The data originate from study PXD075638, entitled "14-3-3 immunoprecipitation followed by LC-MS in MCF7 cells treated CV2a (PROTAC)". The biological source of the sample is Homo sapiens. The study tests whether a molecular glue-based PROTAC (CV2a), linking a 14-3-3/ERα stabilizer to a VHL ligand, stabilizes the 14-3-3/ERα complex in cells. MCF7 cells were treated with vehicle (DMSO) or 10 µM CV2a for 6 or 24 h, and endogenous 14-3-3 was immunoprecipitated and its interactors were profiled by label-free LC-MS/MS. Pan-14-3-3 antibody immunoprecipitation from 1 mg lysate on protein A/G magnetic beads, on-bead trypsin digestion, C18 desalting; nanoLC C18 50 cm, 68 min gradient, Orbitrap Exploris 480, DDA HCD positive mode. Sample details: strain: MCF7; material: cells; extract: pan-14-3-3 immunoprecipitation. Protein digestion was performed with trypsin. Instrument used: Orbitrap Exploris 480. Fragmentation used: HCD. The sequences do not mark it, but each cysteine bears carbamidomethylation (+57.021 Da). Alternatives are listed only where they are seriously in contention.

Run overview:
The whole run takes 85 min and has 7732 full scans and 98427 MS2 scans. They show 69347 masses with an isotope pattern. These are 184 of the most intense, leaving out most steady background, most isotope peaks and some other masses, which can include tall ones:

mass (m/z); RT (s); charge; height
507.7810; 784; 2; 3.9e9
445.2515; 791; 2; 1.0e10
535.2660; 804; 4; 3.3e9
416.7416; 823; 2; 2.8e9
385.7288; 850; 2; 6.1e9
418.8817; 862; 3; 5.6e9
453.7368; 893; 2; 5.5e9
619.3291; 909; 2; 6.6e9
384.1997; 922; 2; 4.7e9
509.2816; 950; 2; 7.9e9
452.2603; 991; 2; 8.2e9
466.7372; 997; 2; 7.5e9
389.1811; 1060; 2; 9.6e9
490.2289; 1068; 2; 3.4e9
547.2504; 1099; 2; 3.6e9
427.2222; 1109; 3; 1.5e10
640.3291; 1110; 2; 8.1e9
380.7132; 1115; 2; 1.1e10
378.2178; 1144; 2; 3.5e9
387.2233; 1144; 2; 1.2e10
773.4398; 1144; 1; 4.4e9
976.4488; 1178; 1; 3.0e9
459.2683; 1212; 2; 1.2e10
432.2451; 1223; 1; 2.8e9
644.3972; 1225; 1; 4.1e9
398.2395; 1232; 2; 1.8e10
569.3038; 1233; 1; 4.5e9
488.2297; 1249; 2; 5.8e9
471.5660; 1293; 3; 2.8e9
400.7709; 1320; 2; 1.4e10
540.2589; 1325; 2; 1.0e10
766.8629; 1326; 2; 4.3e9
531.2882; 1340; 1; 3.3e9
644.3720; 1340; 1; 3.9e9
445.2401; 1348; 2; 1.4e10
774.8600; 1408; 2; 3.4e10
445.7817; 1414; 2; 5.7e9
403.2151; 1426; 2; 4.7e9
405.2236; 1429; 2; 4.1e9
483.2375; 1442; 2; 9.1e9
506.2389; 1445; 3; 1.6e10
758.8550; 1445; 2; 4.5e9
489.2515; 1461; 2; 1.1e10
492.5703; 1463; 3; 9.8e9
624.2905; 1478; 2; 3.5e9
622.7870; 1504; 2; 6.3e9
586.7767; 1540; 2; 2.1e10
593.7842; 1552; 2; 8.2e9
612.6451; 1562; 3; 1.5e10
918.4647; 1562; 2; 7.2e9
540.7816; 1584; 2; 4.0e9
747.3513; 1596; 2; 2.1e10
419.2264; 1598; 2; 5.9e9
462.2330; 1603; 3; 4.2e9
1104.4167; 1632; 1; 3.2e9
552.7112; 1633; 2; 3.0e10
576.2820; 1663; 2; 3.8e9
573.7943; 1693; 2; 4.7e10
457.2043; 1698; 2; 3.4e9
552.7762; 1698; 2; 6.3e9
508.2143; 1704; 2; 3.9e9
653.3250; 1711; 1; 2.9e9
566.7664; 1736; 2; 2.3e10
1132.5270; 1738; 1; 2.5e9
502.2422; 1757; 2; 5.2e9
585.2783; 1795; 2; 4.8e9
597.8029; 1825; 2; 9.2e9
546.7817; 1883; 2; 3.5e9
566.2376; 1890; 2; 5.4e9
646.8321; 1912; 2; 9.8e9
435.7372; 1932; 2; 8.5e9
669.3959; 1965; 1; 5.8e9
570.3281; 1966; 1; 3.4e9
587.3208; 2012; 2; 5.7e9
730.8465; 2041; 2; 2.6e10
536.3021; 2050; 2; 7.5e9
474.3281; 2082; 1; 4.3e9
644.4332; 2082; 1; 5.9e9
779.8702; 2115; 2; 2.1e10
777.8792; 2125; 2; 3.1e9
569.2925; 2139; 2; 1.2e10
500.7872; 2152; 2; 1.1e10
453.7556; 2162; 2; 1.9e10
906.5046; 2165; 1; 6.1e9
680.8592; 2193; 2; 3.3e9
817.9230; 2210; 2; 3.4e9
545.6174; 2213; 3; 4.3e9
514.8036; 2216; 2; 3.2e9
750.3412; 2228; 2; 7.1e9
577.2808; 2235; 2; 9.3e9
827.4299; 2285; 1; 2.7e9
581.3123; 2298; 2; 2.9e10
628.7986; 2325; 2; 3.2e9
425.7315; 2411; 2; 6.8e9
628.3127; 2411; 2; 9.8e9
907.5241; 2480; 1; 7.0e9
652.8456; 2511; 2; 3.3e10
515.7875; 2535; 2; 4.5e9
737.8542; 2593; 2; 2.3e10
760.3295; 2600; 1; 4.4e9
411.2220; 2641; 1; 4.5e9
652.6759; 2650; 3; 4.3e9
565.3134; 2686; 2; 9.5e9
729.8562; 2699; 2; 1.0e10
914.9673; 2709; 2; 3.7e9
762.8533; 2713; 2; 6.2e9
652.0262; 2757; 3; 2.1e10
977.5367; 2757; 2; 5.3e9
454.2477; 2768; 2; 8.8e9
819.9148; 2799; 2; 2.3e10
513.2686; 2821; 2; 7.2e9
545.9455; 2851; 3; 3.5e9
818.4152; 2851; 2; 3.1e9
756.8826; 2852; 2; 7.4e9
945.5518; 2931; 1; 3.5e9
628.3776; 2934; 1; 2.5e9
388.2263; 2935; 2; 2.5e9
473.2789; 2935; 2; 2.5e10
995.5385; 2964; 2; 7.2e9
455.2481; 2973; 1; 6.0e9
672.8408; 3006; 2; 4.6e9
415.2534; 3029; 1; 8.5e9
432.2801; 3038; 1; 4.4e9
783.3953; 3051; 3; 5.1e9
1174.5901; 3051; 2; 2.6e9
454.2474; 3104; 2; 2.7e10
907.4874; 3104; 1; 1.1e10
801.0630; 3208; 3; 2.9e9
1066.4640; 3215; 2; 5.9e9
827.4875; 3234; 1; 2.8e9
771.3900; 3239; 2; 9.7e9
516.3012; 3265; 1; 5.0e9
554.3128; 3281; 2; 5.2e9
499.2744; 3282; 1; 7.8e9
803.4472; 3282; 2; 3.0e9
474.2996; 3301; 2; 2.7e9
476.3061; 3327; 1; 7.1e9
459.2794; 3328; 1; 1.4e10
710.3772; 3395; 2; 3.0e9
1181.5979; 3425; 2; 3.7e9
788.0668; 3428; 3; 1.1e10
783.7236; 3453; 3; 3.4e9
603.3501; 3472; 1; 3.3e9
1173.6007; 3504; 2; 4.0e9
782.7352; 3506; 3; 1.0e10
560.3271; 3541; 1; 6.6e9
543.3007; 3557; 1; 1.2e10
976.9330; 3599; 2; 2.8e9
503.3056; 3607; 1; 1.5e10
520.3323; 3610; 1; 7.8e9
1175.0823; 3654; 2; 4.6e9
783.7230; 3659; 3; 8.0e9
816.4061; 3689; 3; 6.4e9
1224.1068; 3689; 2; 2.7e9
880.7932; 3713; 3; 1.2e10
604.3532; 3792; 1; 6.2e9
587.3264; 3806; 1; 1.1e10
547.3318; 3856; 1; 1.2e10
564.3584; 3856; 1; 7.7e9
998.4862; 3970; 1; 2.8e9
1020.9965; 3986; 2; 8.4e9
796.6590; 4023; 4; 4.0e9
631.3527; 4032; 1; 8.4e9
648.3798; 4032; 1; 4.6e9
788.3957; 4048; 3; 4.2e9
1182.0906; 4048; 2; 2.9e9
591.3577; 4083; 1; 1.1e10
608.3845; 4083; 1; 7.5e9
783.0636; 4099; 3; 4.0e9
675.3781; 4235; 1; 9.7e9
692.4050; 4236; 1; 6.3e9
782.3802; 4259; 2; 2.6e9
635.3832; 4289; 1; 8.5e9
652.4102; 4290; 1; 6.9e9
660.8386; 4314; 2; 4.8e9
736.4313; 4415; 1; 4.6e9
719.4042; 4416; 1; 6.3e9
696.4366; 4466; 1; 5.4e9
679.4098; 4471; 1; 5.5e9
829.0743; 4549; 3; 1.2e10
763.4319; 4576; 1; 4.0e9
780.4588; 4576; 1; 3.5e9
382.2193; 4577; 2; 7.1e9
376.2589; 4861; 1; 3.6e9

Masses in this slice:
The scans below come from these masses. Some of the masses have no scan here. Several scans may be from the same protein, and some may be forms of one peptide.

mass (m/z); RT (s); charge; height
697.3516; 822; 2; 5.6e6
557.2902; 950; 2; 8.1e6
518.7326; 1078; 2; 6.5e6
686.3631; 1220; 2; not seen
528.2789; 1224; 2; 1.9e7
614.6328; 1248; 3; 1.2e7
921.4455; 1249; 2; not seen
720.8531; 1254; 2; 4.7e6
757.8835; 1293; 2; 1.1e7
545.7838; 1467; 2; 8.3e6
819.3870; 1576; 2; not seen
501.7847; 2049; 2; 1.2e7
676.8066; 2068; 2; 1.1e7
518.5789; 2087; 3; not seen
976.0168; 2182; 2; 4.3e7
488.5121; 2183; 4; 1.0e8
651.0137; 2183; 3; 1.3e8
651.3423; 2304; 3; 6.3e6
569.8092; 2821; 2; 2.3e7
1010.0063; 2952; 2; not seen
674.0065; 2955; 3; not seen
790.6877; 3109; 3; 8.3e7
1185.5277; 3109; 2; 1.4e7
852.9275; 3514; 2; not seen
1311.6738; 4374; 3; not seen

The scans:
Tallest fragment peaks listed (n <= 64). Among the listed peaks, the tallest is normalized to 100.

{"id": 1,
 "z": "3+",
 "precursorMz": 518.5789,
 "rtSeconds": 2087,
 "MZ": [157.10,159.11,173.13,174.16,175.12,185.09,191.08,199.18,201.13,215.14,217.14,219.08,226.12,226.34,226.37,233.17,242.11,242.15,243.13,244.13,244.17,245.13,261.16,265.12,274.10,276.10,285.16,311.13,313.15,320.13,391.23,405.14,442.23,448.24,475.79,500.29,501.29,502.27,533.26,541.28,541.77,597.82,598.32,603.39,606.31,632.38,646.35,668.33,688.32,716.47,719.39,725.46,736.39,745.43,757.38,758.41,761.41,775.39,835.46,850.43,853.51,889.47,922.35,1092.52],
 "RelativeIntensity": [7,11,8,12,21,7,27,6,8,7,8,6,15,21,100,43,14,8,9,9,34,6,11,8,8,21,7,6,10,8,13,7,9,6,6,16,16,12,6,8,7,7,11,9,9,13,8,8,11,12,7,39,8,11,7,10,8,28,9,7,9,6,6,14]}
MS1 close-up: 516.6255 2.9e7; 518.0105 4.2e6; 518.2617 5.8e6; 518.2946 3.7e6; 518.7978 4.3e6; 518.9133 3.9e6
Interpreted peaks: 244.17 -> y2 +PK; 391.23 -> y3 +F; 632.38 -> y5 +LQ; 761.41 -> y6 +E; 1092.52 -> y9 +SDE; 668.33 -> y11^2 +DK; 219.08 -> b2 +SM; 922.35 -> b8; 501.29 -> y4-18; 502.27 -> y4-17; 191.08 -> a2
Possible sequences:
1. SMDKSDEELQFPK, 99%
Source protein: Protein spire homolog 1 (SPIRE1, Q08AE8)

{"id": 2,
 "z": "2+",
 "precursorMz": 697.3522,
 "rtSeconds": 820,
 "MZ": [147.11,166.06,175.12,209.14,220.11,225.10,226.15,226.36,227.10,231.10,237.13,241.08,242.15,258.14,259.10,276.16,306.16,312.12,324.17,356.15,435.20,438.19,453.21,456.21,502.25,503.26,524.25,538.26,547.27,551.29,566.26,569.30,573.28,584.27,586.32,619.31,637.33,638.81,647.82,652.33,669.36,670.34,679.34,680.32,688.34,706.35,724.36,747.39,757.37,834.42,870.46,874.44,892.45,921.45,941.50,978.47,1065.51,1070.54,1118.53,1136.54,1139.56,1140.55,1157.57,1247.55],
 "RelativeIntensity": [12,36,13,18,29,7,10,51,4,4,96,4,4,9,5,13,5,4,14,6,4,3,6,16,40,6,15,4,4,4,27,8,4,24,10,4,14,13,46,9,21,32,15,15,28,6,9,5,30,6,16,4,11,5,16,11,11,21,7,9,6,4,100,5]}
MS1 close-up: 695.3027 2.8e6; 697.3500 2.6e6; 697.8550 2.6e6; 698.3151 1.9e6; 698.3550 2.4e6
Interpreted peaks: 147.11 -> y1 +K; 276.16 -> y2 +E; 502.25 -> y4 +PE; 573.28 -> y5 +A; 670.34 -> y6 +P; 757.37 -> y7 +S; 870.46 -> y8 +I; 941.50 -> y9 +A; 1070.54 -> y10 +E; 1157.57 -> y11 +S; 647.82 -> y12^2 +H; 237.13 -> b2 +VH; 324.17 -> b3 +S; 453.21 -> b4 +E; 524.25 -> b5 +A; 637.33 -> b6 +I; 724.36 -> b7 +S; 892.45 -> b9 +PA; 258.14 -> y2-18; 652.33 -> y6-18; 1139.56 -> y11-18; 1140.55 -> y11-17; 638.81 -> y12-18^2; 306.16 -> b3-18; 435.20 -> b4-18; 706.35 -> b7-18; 874.44 -> b9-18; 209.14 -> a2; 688.34 -> parent-18^2; 225.10 -> internal HS; 227.10 -> internal PE; 356.15 -> internal PEE
Possible sequences:
1. VHSEAISPAPEEK, 99%
Source protein: Uncharacterized protein KIAA1671 (KIAA1671, Q9BY89)
Looks chimeric with: EEASGSSVTAEEAK/2 at m/z 697.82, with 547.27 -> y5; 747.39 -> y7; 834.42 -> y8; 921.45 -> y9; 978.47 -> y10; 1065.51 -> y11; 1136.54 -> y12

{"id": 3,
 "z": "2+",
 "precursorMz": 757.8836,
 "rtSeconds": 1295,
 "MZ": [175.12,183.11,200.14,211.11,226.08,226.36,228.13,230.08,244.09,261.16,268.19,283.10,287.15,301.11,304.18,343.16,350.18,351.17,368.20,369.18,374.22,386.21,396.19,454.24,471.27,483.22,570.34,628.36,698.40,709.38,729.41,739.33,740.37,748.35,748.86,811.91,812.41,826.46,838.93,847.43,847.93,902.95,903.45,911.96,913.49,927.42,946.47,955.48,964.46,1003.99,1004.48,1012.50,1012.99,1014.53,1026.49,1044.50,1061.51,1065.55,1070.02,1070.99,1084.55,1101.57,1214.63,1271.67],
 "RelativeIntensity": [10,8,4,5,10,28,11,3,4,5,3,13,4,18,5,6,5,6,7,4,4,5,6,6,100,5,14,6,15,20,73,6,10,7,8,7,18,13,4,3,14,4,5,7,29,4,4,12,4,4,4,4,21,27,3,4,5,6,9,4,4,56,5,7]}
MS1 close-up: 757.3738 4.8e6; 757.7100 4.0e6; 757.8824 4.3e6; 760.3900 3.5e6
Interpreted peaks: 175.12 -> y1 +R; 374.22 -> y3 +AQ; 471.27 -> y4 +P; 570.34 -> y5 +V; 698.40 -> y6 +Q; 826.46 -> y7 +Q; 913.49 -> y8 +S; 1014.53 -> y9 +T; 1101.57 -> y10 +S; 1271.67 -> y12 +GL; 244.09 -> b2 +EN; 301.11 -> b3 +G; 1044.50 -> b10; 454.24 -> y4-17; 1084.55 -> y10-17; 226.08 -> b2-18; 283.10 -> b3-18; 396.19 -> b4-18; 483.22 -> b5-18; 927.42 -> b9-18; 1026.49 -> b10-18; 200.14 -> internal QV-28; 228.13 -> internal QV
Possible sequences:
1. ENGLSTSQQVPAQR, 99%
Source protein: Protein spire homolog 1 (SPIRE1, Q08AE8)

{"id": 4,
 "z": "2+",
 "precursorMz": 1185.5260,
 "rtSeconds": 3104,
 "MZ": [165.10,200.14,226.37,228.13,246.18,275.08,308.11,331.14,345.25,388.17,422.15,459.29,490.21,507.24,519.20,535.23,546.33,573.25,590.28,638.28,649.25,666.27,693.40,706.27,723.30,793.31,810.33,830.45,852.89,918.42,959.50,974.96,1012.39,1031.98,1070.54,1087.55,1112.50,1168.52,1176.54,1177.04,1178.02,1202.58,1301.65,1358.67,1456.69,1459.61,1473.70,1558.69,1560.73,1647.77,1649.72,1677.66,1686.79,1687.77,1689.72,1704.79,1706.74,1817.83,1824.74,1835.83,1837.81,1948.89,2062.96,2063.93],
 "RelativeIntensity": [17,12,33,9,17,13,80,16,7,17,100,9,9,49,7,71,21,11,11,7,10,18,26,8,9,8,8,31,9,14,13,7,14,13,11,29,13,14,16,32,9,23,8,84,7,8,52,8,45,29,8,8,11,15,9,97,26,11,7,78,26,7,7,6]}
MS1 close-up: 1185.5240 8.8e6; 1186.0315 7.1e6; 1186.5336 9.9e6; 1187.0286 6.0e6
Interpreted peaks: 246.18 -> y2 +VK; 345.25 -> y3 +V; 459.29 -> y4 +N; 546.33 -> y5 +S; 693.40 -> y6 +F; 830.45 -> y7 +H; 959.50 -> y8 +E; 1087.55 -> y9 +Q; 1202.58 -> y10 +D; 1301.65 -> y11 +V; 1358.67 -> y12 +G; 1473.70 -> y13 +N[+0.9840]; 1560.73 -> y14 +S; 1647.77 -> y15 +S; 1704.79 -> y16 +G; 852.89 -> y16^2; 1835.83 -> y17 +M; 918.42 -> y17^2; 1948.89 -> y18 +I; 974.96 -> y18^2; 2062.96 -> y19 +N; 1031.98 -> y19^2; 308.11 -> b2 +FC; 422.15 -> b3 +N; 535.23 -> b4 +I; 666.27 -> b5 +M; 723.30 -> b6 +G; 810.33 -> b7 +S; 1012.39 -> b9 +SN[+0.9840]; 1677.66 -> b15; 1824.74 -> b16 +F; 1070.54 -> y9-17; 1456.69 -> y13-17; 1687.77 -> y16-17; 1817.83 -> y17-18; 649.25 -> b5-17; 706.27 -> b6-17; 793.31 -> b7-17; 507.24 -> a4; 638.28 -> a5; 1176.54 -> parent-18^2; 200.14 -> internal NI-28; 228.13 -> internal NI; 275.08 -> internal CN; 388.17 -> internal CNI; 519.20 -> internal CNIM; 1177.04 -> parent-18^2 M+1
Possible sequences:
1. FCNIMGSSN[+0.9840]GVDQEHFSNVVK, 99%
Source protein: Tropomodulin-3 (TMOD3, Q9NYL9)

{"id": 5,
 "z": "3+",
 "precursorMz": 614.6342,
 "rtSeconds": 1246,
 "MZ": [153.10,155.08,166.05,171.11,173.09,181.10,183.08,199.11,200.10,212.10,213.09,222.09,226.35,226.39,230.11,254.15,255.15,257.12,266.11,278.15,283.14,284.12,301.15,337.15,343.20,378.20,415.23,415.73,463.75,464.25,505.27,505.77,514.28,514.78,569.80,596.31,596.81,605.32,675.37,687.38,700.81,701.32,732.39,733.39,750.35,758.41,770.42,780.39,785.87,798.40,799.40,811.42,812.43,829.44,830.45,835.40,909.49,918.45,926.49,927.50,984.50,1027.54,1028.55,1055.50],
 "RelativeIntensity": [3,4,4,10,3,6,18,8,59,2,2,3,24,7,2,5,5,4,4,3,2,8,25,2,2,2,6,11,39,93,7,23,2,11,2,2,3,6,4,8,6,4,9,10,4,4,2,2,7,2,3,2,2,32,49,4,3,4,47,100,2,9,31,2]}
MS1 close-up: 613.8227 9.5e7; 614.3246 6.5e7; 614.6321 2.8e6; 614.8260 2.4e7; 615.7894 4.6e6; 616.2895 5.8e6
Interpreted peaks: 687.38 -> y7; 758.41 -> y8 +A; 918.45 -> y9 +C; 1055.50 -> y10 +H; 700.81 -> y13^2 +SEE; 750.35 -> y14^2 +V; 785.87 -> y15^2 +A; 835.40 -> y16^2 +V; 173.09 -> b2 +AT; 343.20 -> b4 +VA; 155.08 -> b2-18; 254.15 -> b3-18
Possible sequences:
1. ATVAVSEEHCAPGATSVR, 90%
Source protein: Uncharacterized protein KIAA1671 (KIAA1671, Q9BY89)
Looks chimeric with: AQTPPGPSLSGSK/2 at m/z 613.82, with 200.10 -> b2; 301.15 -> b3; 675.37 -> y7; 732.39 -> y8; 829.44 -> y9; 926.49 -> y10; 1027.54 -> y11

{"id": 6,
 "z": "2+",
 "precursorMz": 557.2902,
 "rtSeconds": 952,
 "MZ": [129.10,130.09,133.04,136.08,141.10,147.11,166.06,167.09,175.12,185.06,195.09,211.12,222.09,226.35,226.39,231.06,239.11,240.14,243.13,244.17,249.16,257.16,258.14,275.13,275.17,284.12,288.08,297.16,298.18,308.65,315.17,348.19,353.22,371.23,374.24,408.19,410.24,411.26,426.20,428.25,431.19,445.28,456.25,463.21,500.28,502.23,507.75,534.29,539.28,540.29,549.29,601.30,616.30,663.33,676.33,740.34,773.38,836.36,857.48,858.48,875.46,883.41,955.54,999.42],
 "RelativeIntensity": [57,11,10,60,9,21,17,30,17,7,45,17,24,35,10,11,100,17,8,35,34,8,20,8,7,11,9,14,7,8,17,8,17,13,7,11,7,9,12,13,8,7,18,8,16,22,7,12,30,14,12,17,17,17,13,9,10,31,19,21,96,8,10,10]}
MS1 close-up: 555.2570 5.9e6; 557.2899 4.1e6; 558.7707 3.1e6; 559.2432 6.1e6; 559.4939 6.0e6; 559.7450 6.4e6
Interpreted peaks: 147.11 -> y1 +K; 275.17 -> y2 +Q; 374.24 -> y3 +V; 445.28 -> y4 +A; 875.46 -> y8; 239.11 -> b2 +TH; 740.34 -> b7; 129.10 -> y1-18; 130.09 -> y1-17; 257.16 -> y2-18; 258.14 -> y2-17; 428.25 -> y4-17; 211.12 -> a2; 284.12 -> internal PDA; 431.19 -> internal PDAF; 502.23 -> internal PDAFA; 601.30 -> internal PDAFAV
Possible sequences:
1. THPDAFAVQK, 99%
Source protein: Uncharacterized protein KIAA1671 (KIAA1671, Q9BY89)

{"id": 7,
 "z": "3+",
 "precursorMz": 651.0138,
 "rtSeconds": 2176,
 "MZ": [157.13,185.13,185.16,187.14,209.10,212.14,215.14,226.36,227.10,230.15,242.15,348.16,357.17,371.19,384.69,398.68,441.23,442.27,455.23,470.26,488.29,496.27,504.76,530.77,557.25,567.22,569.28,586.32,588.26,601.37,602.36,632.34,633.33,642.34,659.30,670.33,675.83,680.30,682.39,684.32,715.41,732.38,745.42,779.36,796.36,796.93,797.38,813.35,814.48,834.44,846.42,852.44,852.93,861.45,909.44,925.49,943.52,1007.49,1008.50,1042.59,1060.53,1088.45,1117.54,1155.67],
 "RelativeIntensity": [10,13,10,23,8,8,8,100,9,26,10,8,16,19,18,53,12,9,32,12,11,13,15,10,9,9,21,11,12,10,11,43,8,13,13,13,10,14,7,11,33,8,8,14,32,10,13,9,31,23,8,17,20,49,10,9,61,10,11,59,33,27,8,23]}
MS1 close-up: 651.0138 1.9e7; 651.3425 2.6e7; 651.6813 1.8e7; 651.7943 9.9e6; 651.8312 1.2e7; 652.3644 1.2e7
Interpreted peaks: 488.29 -> y4; 601.37 -> y5 +L; 715.41 -> y6 +N; 814.48 -> y7 +V; 943.52 -> y8 +E; 1042.59 -> y9 +V; 1155.67 -> y10 +L; 682.39 -> y12^2 +AH; 796.93 -> y14^2 +ND; 861.45 -> y15^2 +E; 925.49 -> y16^2 +K; 230.15 -> b2 +TK; 588.26 -> b5 +END; 659.30 -> b6 +A; 796.36 -> b7 +H; 398.68 -> b7^2; 909.44 -> b8 +L; 455.23 -> b8^2; 1008.50 -> b9 +V; 504.76 -> b9^2; 569.28 -> b10^2 +E; 675.83 -> b12^2 +VN; 732.38 -> b13^2 +L; 846.42 -> b15^2 +NN; 852.44 -> y15-18^2; 852.93 -> y15-17^2; 212.14 -> b2-18; 209.10 -> internal AH
Possible sequences:
1. TKENDAHLVEVNLNNIK, 99%
Source protein: Tropomodulin-3 (TMOD3, Q9NYL9)

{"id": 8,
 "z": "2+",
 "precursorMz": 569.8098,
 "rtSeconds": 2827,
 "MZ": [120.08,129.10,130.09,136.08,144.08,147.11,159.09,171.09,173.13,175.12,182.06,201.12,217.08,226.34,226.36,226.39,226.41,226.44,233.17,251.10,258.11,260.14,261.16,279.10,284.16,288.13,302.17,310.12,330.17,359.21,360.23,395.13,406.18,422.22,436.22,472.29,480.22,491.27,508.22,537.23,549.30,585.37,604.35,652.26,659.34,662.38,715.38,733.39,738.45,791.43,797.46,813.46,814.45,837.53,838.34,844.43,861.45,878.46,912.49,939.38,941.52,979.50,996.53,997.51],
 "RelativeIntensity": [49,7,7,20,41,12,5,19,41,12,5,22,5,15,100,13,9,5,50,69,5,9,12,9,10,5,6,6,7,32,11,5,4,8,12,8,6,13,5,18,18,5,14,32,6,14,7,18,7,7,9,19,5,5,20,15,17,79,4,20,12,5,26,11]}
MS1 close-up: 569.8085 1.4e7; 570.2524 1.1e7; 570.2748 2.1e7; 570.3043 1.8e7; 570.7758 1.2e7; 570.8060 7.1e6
Interpreted peaks: 175.12 -> y1 +R; 436.22 -> y4 +SSS; 549.30 -> y5 +I; 662.38 -> y6 +I; 791.43 -> y7 +E; 878.46 -> y8 +S; 261.16 -> b2 +FI; 233.17 -> a2; 120.08 -> immonium F
Possible sequences:
1. FISEIISSSR, 99%
Source protein: Protein spire homolog 1 (SPIRE1, Q08AE8)
Looks chimeric with: DYQELMNVK/2 at m/z 570.28, with 147.11 -> y1; 279.10 -> b2; 360.23 -> y3; 491.27 -> y4; 604.35 -> y5; 733.39 -> y6; 861.45 -> y7

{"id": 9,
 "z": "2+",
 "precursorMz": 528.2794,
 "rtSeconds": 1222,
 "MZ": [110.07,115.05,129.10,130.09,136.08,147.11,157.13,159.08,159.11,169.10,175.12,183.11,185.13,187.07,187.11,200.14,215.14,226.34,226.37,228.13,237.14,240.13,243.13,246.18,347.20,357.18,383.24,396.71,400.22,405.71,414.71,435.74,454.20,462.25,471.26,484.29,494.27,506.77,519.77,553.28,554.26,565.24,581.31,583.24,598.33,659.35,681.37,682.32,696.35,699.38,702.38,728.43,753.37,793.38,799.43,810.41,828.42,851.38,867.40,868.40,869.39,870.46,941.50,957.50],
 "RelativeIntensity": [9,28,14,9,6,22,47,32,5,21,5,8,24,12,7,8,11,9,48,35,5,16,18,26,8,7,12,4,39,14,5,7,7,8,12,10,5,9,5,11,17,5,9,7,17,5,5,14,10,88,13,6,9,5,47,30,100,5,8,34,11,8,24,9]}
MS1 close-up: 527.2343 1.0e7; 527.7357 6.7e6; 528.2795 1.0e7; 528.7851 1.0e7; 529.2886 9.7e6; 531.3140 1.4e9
Interpreted peaks: 147.11 -> y1 +K; 246.18 -> y2 +V; 383.24 -> y3 +H; 484.29 -> y4 +T; 598.33 -> y5 +N; 699.38 -> y6 +T; 828.42 -> y7 +E; 414.71 -> y7^2; 941.50 -> y8 +L; 471.26 -> y8^2; 115.05 -> b1 +[+43.0058]-A; 228.13 -> b2 +L; 357.18 -> b3 +E; 129.10 -> y1-18; 130.09 -> y1-17; 581.31 -> y5-17; 681.37 -> y6-18; 810.41 -> y7-18; 405.71 -> y7-18^2; 462.25 -> y8-18^2; 554.26 -> b5-18; 200.14 -> a2; 519.77 -> parent-17^2; 215.14 -> internal LE-28; 237.14 -> internal HV; 243.13 -> internal LE; 454.20 -> internal TNTH; 110.07 -> immonium H
Possible sequences:
1. [+43.0058]-ALETNTHVK, 90%
Source protein: Tropomodulin-3 (TMOD3, Q9NYL9) (or a close relative)

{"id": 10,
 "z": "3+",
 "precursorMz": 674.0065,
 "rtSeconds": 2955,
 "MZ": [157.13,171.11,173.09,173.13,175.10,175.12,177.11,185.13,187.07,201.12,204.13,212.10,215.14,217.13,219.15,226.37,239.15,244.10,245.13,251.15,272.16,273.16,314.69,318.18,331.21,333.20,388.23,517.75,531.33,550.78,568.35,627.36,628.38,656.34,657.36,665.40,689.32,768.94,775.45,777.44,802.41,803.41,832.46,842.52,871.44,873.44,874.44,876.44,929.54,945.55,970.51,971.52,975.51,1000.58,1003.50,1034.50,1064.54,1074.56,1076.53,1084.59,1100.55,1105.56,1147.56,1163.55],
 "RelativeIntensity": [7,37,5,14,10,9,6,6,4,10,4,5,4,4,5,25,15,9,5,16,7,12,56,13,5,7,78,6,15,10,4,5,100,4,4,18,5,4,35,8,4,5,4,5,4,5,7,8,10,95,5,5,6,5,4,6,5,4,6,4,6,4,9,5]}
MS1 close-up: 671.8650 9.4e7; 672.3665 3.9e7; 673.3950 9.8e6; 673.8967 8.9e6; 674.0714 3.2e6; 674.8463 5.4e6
Interpreted peaks: 204.13 -> y2 +GK; 568.35 -> y6; 665.40 -> y7 +P; 333.20 -> y7^2; 244.10 -> b3 +DGA
Possible sequences:
1. DGAVTLAPAADDAGEPPPVAGK with an M+1 precursor, 30%
2. something else, 70%
Source protein: Protein spire homolog 1 (SPIRE1, Q08AE8), if the peptide is right

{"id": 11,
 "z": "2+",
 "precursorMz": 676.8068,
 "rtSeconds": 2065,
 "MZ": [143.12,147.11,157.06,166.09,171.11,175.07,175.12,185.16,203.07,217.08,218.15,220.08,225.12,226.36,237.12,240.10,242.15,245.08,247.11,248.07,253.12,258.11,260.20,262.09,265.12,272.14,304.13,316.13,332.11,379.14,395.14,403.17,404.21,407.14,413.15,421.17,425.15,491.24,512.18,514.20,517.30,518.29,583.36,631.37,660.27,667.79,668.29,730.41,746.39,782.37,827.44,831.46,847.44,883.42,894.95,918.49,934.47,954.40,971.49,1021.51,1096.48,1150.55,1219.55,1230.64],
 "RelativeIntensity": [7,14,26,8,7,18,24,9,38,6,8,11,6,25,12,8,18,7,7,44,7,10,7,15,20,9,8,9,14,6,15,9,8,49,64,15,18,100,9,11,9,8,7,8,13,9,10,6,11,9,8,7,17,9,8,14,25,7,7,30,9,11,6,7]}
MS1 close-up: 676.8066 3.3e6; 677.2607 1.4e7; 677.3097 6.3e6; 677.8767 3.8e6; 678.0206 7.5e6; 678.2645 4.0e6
Interpreted peaks: 147.11 -> y1 +K; 260.20 -> y2 +L; 518.29 -> y4 +EE; 631.37 -> y5 +L; 746.39 -> y6 +D; 847.44 -> y7 +T; 934.47 -> y8 +S; 1021.51 -> y9 +S; 1150.55 -> y10 +E; 203.07 -> b2 +SD; 332.11 -> b3 +E; 175.07 -> a2; 668.29 -> parent-17^2
Possible sequences:
1. SDESSTDLEELK, 99%
Source protein: Protein spire homolog 1 (SPIRE1, Q08AE8)

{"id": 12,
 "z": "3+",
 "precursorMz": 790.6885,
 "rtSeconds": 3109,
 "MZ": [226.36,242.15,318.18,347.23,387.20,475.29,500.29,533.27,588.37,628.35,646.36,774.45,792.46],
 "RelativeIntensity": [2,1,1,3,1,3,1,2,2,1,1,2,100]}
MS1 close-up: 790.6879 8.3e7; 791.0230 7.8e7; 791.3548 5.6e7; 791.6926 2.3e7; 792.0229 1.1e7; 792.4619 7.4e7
Interpreted peaks: no ion series assigned
Possible sequences: unknown

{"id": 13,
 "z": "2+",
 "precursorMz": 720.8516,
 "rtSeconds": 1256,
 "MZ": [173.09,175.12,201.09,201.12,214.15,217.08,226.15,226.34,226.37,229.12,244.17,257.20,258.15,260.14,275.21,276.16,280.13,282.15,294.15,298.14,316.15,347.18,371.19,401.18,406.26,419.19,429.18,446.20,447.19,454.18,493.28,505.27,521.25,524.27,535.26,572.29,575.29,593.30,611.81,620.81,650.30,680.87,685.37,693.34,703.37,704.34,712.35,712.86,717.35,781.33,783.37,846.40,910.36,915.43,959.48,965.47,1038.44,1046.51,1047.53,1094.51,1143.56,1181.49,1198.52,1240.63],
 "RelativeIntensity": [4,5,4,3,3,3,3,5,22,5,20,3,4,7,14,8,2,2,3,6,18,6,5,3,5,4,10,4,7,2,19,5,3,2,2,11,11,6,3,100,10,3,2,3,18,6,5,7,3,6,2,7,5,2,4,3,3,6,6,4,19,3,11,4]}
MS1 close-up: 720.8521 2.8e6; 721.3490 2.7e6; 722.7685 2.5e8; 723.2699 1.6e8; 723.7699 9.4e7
Interpreted peaks: 276.16 -> y2 +EK; 717.35 -> y6; 846.40 -> y7 +E; 959.48 -> y8 +L; 1046.51 -> y9 +S; 1143.56 -> y10 +P; 572.29 -> y10^2; 620.81 -> y11^2 +P; 201.09 -> b2 +EA; 298.14 -> b3 +P; 1094.51 -> b10; 258.15 -> y2-18; 611.81 -> y11-18^2; 280.13 -> b3-18; 173.09 -> a2; 282.15 -> internal PPS; 371.19 -> internal LEQ; 524.27 -> internal PPSLE
Possible sequences:
1. EAPPSLEQNQAEK, 99%
Source protein: Prolactin receptor (PRLR, P16471)

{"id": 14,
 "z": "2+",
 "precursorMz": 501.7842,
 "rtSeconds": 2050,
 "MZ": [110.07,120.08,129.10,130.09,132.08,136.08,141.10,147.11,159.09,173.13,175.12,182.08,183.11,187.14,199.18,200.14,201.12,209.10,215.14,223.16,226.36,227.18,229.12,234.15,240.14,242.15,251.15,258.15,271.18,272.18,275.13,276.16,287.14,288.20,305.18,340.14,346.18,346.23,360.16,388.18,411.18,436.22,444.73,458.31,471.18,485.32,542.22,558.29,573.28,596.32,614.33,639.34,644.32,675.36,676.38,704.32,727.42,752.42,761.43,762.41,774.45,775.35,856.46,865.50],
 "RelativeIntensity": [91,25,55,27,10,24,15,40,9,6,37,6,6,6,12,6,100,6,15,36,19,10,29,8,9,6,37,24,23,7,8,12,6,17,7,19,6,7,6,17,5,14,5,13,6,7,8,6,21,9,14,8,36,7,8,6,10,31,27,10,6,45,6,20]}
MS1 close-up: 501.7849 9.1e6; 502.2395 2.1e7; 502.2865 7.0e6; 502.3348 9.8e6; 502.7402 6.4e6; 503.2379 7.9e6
Interpreted peaks: 147.11 -> y1 +K; 276.16 -> y2 +E; 639.34 -> y5 +SYL; 752.42 -> y6 +L; 865.50 -> y7 +L; 251.15 -> b2 +HL; 614.33 -> b5 +LSY; 727.42 -> b6 +L; 856.46 -> b7 +E; 129.10 -> y1-18; 130.09 -> y1-17; 258.15 -> y2-18; 346.23 -> b3-18; 596.32 -> b5-18; 223.16 -> a2; 110.07 -> immonium H; 136.08 -> immonium Y
Possible sequences:
1. HLLSYLEK, 99%
Source protein: Tropomodulin-3 (TMOD3, Q9NYL9)

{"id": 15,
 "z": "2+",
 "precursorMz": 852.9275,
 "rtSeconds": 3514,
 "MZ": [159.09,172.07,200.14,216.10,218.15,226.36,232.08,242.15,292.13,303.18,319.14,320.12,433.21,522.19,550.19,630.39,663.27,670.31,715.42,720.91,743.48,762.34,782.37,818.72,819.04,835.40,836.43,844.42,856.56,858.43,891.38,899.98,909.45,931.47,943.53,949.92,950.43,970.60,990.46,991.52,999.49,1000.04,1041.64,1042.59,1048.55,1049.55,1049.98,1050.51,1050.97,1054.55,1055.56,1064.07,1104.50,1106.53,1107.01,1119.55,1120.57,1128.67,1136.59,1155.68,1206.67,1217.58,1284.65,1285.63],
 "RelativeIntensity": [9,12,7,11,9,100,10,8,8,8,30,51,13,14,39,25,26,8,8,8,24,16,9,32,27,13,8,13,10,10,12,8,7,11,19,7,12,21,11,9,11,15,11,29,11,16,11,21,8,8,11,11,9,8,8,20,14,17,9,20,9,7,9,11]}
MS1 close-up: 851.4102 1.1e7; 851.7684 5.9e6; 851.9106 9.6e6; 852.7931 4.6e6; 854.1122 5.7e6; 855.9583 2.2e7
Compared with scan 7, the neutral mass is about 246.18 Da lighter. The peaks in common include that scan's y6, y8, y9 and y10. Moved by the same mass: scan 7's b7 to 550.19 (b5 here), b8 to 663.27 (b6 here).
Interpreted peaks: 715.42 -> y6; 943.53 -> y8 +EV; 1042.59 -> y9 +V; 1155.68 -> y10 +L; 550.19 -> b5; 663.27 -> b6 +L; 762.34 -> b7 +V; 891.38 -> b8 +E; 990.46 -> b9 +V; 1104.50 -> b10 +N; 1217.58 -> b11 +L; 844.42 -> parent-17^2
Possible sequences:
1. EN[-17.0265]DAHLVEVNLNNIK, 65%
2. something else, 35%
Source protein: Tropomodulin-3 (TMOD3, Q9NYL9), if the peptide is right

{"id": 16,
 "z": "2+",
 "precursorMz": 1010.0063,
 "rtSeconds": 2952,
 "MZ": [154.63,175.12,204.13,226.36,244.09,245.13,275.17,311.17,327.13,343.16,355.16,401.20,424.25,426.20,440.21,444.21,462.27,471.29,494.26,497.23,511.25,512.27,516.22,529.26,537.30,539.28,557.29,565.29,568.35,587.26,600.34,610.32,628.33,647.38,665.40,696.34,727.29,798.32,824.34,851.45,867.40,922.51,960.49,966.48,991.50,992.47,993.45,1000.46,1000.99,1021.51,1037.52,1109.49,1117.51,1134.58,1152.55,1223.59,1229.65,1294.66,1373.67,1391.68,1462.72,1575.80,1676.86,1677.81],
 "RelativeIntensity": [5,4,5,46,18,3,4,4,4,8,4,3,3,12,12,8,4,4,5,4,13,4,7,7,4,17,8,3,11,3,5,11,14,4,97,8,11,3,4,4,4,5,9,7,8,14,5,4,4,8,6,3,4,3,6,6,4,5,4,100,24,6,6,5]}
Interpreted peaks: 204.13 -> y2 +GK; 275.17 -> y3 +A; 471.29 -> y5 +PV; 568.35 -> y6 +P; 665.40 -> y7 +P; 922.51 -> y10 +AGE; 1037.52 -> y11 +D; 1152.55 -> y12 +D; 1223.59 -> y13 +A; 1391.68 -> y15 +PA; 696.34 -> y15^2; 1462.72 -> y16 +A; 1575.80 -> y17 +L; 1676.86 -> y18 +T; 244.09 -> b3 +DGA; 343.16 -> b4 +V; 444.21 -> b5 +T; 557.29 -> b6 +L; 628.33 -> b7 +A; 1373.67 -> y15-18; 426.20 -> b5-18; 539.28 -> b6-18; 610.32 -> b7-18; 600.34 -> a7; 1000.99 -> parent-18^2; 311.17 -> internal APAA; 355.16 -> internal PAAD; 462.27 -> internal PPPVA
Possible sequences:
1. DGAVTLAPAADDAGEPPPVAGK, 99%
Source protein: Protein spire homolog 1 (SPIRE1, Q08AE8)

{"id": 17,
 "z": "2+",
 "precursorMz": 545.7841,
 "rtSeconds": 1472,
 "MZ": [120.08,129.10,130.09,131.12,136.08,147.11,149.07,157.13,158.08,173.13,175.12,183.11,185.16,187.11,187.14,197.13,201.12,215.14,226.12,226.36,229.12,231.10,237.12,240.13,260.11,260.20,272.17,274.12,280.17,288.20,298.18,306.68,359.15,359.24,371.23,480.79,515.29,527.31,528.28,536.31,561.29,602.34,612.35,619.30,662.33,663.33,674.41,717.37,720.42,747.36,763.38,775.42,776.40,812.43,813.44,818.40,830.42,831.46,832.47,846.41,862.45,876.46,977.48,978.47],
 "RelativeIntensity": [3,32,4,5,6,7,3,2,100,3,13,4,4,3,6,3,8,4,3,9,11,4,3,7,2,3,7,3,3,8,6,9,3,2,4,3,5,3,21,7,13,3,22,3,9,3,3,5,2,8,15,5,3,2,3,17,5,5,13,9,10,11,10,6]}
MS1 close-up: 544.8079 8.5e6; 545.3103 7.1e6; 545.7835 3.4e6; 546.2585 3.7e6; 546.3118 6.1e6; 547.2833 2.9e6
Interpreted peaks: 147.11 -> y1 +K; 561.29 -> y5; 662.33 -> y6 +T; 763.38 -> y7 +T; 862.45 -> y8 +V; 977.48 -> y9 +D; 229.12 -> b2 +LD; 129.10 -> y1-18; 130.09 -> y1-17; 201.12 -> a2
Possible sequences:
1. LDVTTPESTK, 99%
Source protein: a variant or close relative of Protein spire homolog 1 (SPIRE1, Q08AE8)

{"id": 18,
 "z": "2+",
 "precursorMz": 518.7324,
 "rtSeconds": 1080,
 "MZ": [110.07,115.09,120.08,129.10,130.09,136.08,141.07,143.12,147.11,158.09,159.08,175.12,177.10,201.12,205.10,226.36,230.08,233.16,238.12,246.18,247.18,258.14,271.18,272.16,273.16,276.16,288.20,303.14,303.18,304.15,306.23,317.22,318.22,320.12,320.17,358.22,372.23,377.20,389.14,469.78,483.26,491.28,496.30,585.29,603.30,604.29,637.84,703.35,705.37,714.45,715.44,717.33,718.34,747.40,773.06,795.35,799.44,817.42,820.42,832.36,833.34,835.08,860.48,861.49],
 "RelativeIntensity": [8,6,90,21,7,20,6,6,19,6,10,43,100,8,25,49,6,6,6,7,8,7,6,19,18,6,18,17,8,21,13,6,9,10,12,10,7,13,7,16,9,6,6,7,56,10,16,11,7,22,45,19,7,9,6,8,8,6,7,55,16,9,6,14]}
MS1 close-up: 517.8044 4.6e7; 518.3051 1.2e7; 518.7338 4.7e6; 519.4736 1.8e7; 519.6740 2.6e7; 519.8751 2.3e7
Interpreted peaks: 147.11 -> y1 +K; 276.16 -> y2 +E; 377.20 -> y3 +T; 603.30 -> y5 +PE; 832.36 -> y7 +DN; 205.10 -> b2 +GF; 320.12 -> b3 +D; 129.10 -> y1-18; 130.09 -> y1-17; 258.14 -> y2-18; 585.29 -> y5-18; 177.10 -> a2; 120.08 -> immonium F
Possible sequences:
1. GFDNPETEK, 99%
Source protein: Uncharacterized protein KIAA1671 (KIAA1671, Q9BY89)

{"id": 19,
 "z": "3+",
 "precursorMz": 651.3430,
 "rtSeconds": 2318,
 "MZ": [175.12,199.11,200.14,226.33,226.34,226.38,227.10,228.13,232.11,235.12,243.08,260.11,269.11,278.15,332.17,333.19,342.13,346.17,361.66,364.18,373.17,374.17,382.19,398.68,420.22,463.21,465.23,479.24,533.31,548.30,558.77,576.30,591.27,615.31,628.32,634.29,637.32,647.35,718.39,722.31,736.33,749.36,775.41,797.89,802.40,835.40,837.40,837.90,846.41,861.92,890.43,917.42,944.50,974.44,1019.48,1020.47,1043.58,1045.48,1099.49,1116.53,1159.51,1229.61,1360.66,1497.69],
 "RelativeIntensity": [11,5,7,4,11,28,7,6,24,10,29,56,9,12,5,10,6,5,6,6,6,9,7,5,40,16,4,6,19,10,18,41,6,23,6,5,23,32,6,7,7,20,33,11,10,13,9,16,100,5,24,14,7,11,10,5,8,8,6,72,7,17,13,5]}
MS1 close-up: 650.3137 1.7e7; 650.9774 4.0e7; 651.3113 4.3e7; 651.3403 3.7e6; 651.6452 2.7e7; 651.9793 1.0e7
Interpreted peaks: no ion series assigned
Possible sequences: unknown

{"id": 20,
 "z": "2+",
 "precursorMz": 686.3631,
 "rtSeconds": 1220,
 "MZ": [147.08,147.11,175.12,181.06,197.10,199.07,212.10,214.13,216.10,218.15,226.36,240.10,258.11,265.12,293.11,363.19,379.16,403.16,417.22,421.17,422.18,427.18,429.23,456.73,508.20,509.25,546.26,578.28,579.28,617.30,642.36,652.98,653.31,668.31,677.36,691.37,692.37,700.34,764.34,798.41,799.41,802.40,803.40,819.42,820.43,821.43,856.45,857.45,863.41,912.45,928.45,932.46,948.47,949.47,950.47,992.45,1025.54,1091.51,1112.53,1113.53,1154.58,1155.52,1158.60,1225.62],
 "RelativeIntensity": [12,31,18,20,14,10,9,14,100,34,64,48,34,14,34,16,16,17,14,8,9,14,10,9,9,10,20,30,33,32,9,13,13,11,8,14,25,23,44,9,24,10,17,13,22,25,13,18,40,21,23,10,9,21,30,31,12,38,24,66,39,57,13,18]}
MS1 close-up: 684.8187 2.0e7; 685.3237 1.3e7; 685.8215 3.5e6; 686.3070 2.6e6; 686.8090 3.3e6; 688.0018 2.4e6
Interpreted peaks: 147.11 -> y1 +K; 218.15 -> y2 +A; 1158.60 -> y11; 214.13 -> b2 +GR; 798.41 -> b8; 912.45 -> b9 +N; 456.73 -> b9^2; 1025.54 -> b10 +L; 1154.58 -> b11 +E; 1225.62 -> b12 +A; 197.10 -> b2-17; 677.36 -> parent-18^2
Possible sequences:
1. GRPSLTGENLEAK, 98%
Source protein: Uncharacterized protein KIAA1671 (KIAA1671, Q9BY89)
Looks chimeric with: SQYEVM[+15.9949]AEQNR/2 at m/z 685.80, with 175.12 -> y1; 216.10 -> b2; 379.16 -> b3; 417.22 -> y3; 508.20 -> b4; 546.26 -> y4; 617.30 -> y5; 764.34 -> y6; 863.41 -> y7; 992.45 -> y8

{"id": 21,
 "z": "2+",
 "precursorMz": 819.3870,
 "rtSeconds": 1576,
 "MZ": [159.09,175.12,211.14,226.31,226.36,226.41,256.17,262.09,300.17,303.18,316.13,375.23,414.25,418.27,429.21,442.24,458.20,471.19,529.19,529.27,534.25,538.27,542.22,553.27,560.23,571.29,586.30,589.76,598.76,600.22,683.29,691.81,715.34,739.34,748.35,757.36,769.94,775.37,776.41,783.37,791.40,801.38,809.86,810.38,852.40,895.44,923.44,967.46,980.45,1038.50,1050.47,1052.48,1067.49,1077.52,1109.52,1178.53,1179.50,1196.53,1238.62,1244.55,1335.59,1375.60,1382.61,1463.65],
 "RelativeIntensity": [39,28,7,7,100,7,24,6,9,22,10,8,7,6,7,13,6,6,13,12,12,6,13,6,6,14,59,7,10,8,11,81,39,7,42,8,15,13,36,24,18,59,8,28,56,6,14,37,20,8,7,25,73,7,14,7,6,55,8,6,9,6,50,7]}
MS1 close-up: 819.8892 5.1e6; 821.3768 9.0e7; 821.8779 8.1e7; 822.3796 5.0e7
Interpreted peaks: 175.12 -> y1 +R; 303.18 -> y3 +GA; 529.27 -> y5 +PE; 586.30 -> y6 +G; 715.34 -> y7 +E; 852.40 -> y8 +H; 980.45 -> y9 +Q; 1067.49 -> y10 +S; 534.25 -> y10^2; 1196.53 -> y11 +E; 598.76 -> y11^2; 1382.61 -> y12 +W; 691.81 -> y12^2; 748.35 -> y13^2 +I; 256.17 -> b3 +AAI; 442.24 -> b4 +W; 571.29 -> b5 +E; 923.44 -> b8 +SQH; 1052.48 -> b9 +E; 1335.59 -> b12 +GPE; 1463.65 -> b14 +GA; 1178.53 -> y11-18; 1179.50 -> y11-17; 589.76 -> y11-18^2; 683.29 -> y12-17^2; 739.34 -> y13-18^2; 1375.60 -> b13-17; 895.44 -> a8; 810.38 -> parent-18^2; 300.17 -> internal IW; 316.13 -> internal WE; 429.21 -> internal IWE; 159.09 -> immonium W
Possible sequences:
1. AAIWESQHEGPEGAR, 99%
Source protein: Uncharacterized protein KIAA1671 (KIAA1671, Q9BY89)

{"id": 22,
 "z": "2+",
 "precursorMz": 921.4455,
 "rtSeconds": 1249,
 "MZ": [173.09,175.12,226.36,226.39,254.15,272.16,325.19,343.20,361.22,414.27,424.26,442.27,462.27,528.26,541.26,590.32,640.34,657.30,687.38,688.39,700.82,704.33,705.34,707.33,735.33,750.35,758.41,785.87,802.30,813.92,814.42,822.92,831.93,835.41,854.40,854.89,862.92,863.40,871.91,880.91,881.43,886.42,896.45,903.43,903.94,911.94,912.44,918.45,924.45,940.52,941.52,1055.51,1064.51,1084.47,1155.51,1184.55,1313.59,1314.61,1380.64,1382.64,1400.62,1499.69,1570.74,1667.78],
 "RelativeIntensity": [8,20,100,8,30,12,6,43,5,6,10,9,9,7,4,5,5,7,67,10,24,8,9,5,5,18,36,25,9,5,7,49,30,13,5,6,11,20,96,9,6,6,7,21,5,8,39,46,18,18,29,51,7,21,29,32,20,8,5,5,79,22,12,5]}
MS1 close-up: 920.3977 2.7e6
Same neutral mass as scan 5, at another charge and at about the same time. Shared peaks include scan 5's y7, y8, y9, y10, y13^2, y14^2, y15^2 and y16^2.
Interpreted peaks: 175.12 -> y1 +R; 361.22 -> y3 +SV; 462.27 -> y4 +T; 590.32 -> y6 +GA; 687.38 -> y7 +P; 758.41 -> y8 +A; 918.45 -> y9 +C; 1055.51 -> y10 +H; 528.26 -> y10^2; 1184.55 -> y11 +E; 1313.59 -> y12 +E; 657.30 -> y12^2; 1400.62 -> y13 +S; 700.82 -> y13^2; 1499.69 -> y14 +V; 750.35 -> y14^2; 1570.74 -> y15 +A; 785.87 -> y15^2; 835.41 -> y16^2 +V; 173.09 -> b2 +AT; 272.16 -> b3 +V; 343.20 -> b4 +A; 442.27 -> b5 +V; 924.45 -> b9; 1084.47 -> b10 +C; 1155.51 -> b11 +A; 1667.78 -> b17; 254.15 -> b3-18; 325.19 -> b4-18; 424.26 -> b5-18; 640.34 -> b7-18; 414.27 -> a5; 896.45 -> a9; 912.44 -> parent-18^2
Possible sequences:
1. ATVAVSEEHCAPGATSVR, 99%
Source protein: Uncharacterized protein KIAA1671 (KIAA1671, Q9BY89)

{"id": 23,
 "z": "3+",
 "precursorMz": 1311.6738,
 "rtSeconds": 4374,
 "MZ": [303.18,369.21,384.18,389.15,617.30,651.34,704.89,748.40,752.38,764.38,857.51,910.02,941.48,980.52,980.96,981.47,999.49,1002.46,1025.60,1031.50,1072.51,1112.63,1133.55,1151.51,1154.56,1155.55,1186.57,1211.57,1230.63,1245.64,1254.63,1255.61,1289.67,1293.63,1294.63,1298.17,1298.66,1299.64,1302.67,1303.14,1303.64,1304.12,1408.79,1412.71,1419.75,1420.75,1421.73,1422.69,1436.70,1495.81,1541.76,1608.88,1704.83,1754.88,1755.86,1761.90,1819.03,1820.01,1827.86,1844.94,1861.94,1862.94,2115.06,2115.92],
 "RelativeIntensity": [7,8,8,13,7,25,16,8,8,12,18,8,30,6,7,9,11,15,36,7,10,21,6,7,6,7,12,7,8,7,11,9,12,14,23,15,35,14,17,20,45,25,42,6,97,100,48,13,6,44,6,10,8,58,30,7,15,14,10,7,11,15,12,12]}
Interpreted peaks: 857.51 -> y8; 1025.60 -> y10 +PA; 1112.63 -> y11 +S; 1408.79 -> y14 +PAQ; 704.89 -> y14^2; 1495.81 -> y15 +S; 748.40 -> y15^2; 1608.88 -> y16 +I; 1819.03 -> y18 +PI; 910.02 -> y18^2; 389.15 -> b3 +CVE; 1151.51 -> b10; 1827.86 -> b16; 1154.56 -> b21-17^2; 1254.63 -> b23-17^2; 1303.14 -> b24-17^2; 369.21 -> internal ISPA; 1303.64 -> b24-17^2 M+1
Possible sequences:
1. CVEFSSVDNIVQHSPQLSSPIISPAQSPAPAQLSTLK, 90%
Source protein: R3H domain-containing protein 1 (R3HDM1, Q15032)

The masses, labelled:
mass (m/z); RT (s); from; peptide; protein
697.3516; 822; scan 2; VHSEAISPAPEEK; KIAA1671
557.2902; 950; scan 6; THPDAFAVQK; KIAA1671
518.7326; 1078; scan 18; GFDNPETEK; KIAA1671
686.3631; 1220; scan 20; GRPSLTGENLEAK; KIAA1671
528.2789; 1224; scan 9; [+43.0058]-ALETNTHVK; TMOD3 (or a close relative)
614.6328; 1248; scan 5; ATVAVSEEHCAPGATSVR; KIAA1671
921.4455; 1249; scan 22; ATVAVSEEHCAPGATSVR; KIAA1671
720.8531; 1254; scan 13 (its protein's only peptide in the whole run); EAPPSLEQNQAEK; PRLR (rests on one peptide)
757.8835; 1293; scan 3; ENGLSTSQQVPAQR; SPIRE1
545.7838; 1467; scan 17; LDVTTPESTK; a variant or close relative of SPIRE1
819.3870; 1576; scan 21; AAIWESQHEGPEGAR; KIAA1671
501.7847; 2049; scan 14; HLLSYLEK; TMOD3
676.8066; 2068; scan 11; SDESSTDLEELK; SPIRE1
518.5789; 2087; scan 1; SMDKSDEELQFPK; SPIRE1
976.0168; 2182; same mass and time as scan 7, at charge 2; TKENDAHLVEVNLNNIK; TMOD3
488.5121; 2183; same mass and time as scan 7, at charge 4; TKENDAHLVEVNLNNIK; TMOD3
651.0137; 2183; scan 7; TKENDAHLVEVNLNNIK; TMOD3
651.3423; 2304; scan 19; no label; -
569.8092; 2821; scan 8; FISEIISSSR; SPIRE1
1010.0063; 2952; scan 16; DGAVTLAPAADDAGEPPPVAGK; SPIRE1
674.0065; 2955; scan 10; DGAVTLAPAADDAGEPPPVAGK with an M+1 precursor (only a guess); SPIRE1, if the peptide is right
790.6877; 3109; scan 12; no label; -
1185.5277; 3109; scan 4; FCNIMGSSN[+0.9840]GVDQEHFSNVVK; TMOD3
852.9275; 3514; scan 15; EN[-17.0265]DAHLVEVNLNNIK (uncertain); TMOD3, if the peptide is right
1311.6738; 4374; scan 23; CVEFSSVDNIVQHSPQLSSPIISPAQSPAPAQLSTLK; R3HDM1

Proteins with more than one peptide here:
- Scans 1, 3, 8, 11, 16 and 17: 6 peptides of Protein spire homolog 1 (SPIRE1, Q08AE8) or of its close relatives. Scan 10 may belong here too.
- Scans 2, 5, 6, 18, 20, 21 and 22: 6 peptides of Uncharacterized protein KIAA1671 (KIAA1671, Q9BY89). These scans cover residues 675-683, 743-755, 833-850, 854-868, 901-910 and 1438-1450 of its 1806 residues.
- Scans 4, 7, 9 and 14: 4 peptides of Tropomodulin-3 (TMOD3, Q9NYL9). These scans cover residues 68-75, 149-169, 193-209 and 222-230 of its 352 residues. 1 of the peptides could also come from a close relative. Scan 15 may belong here too.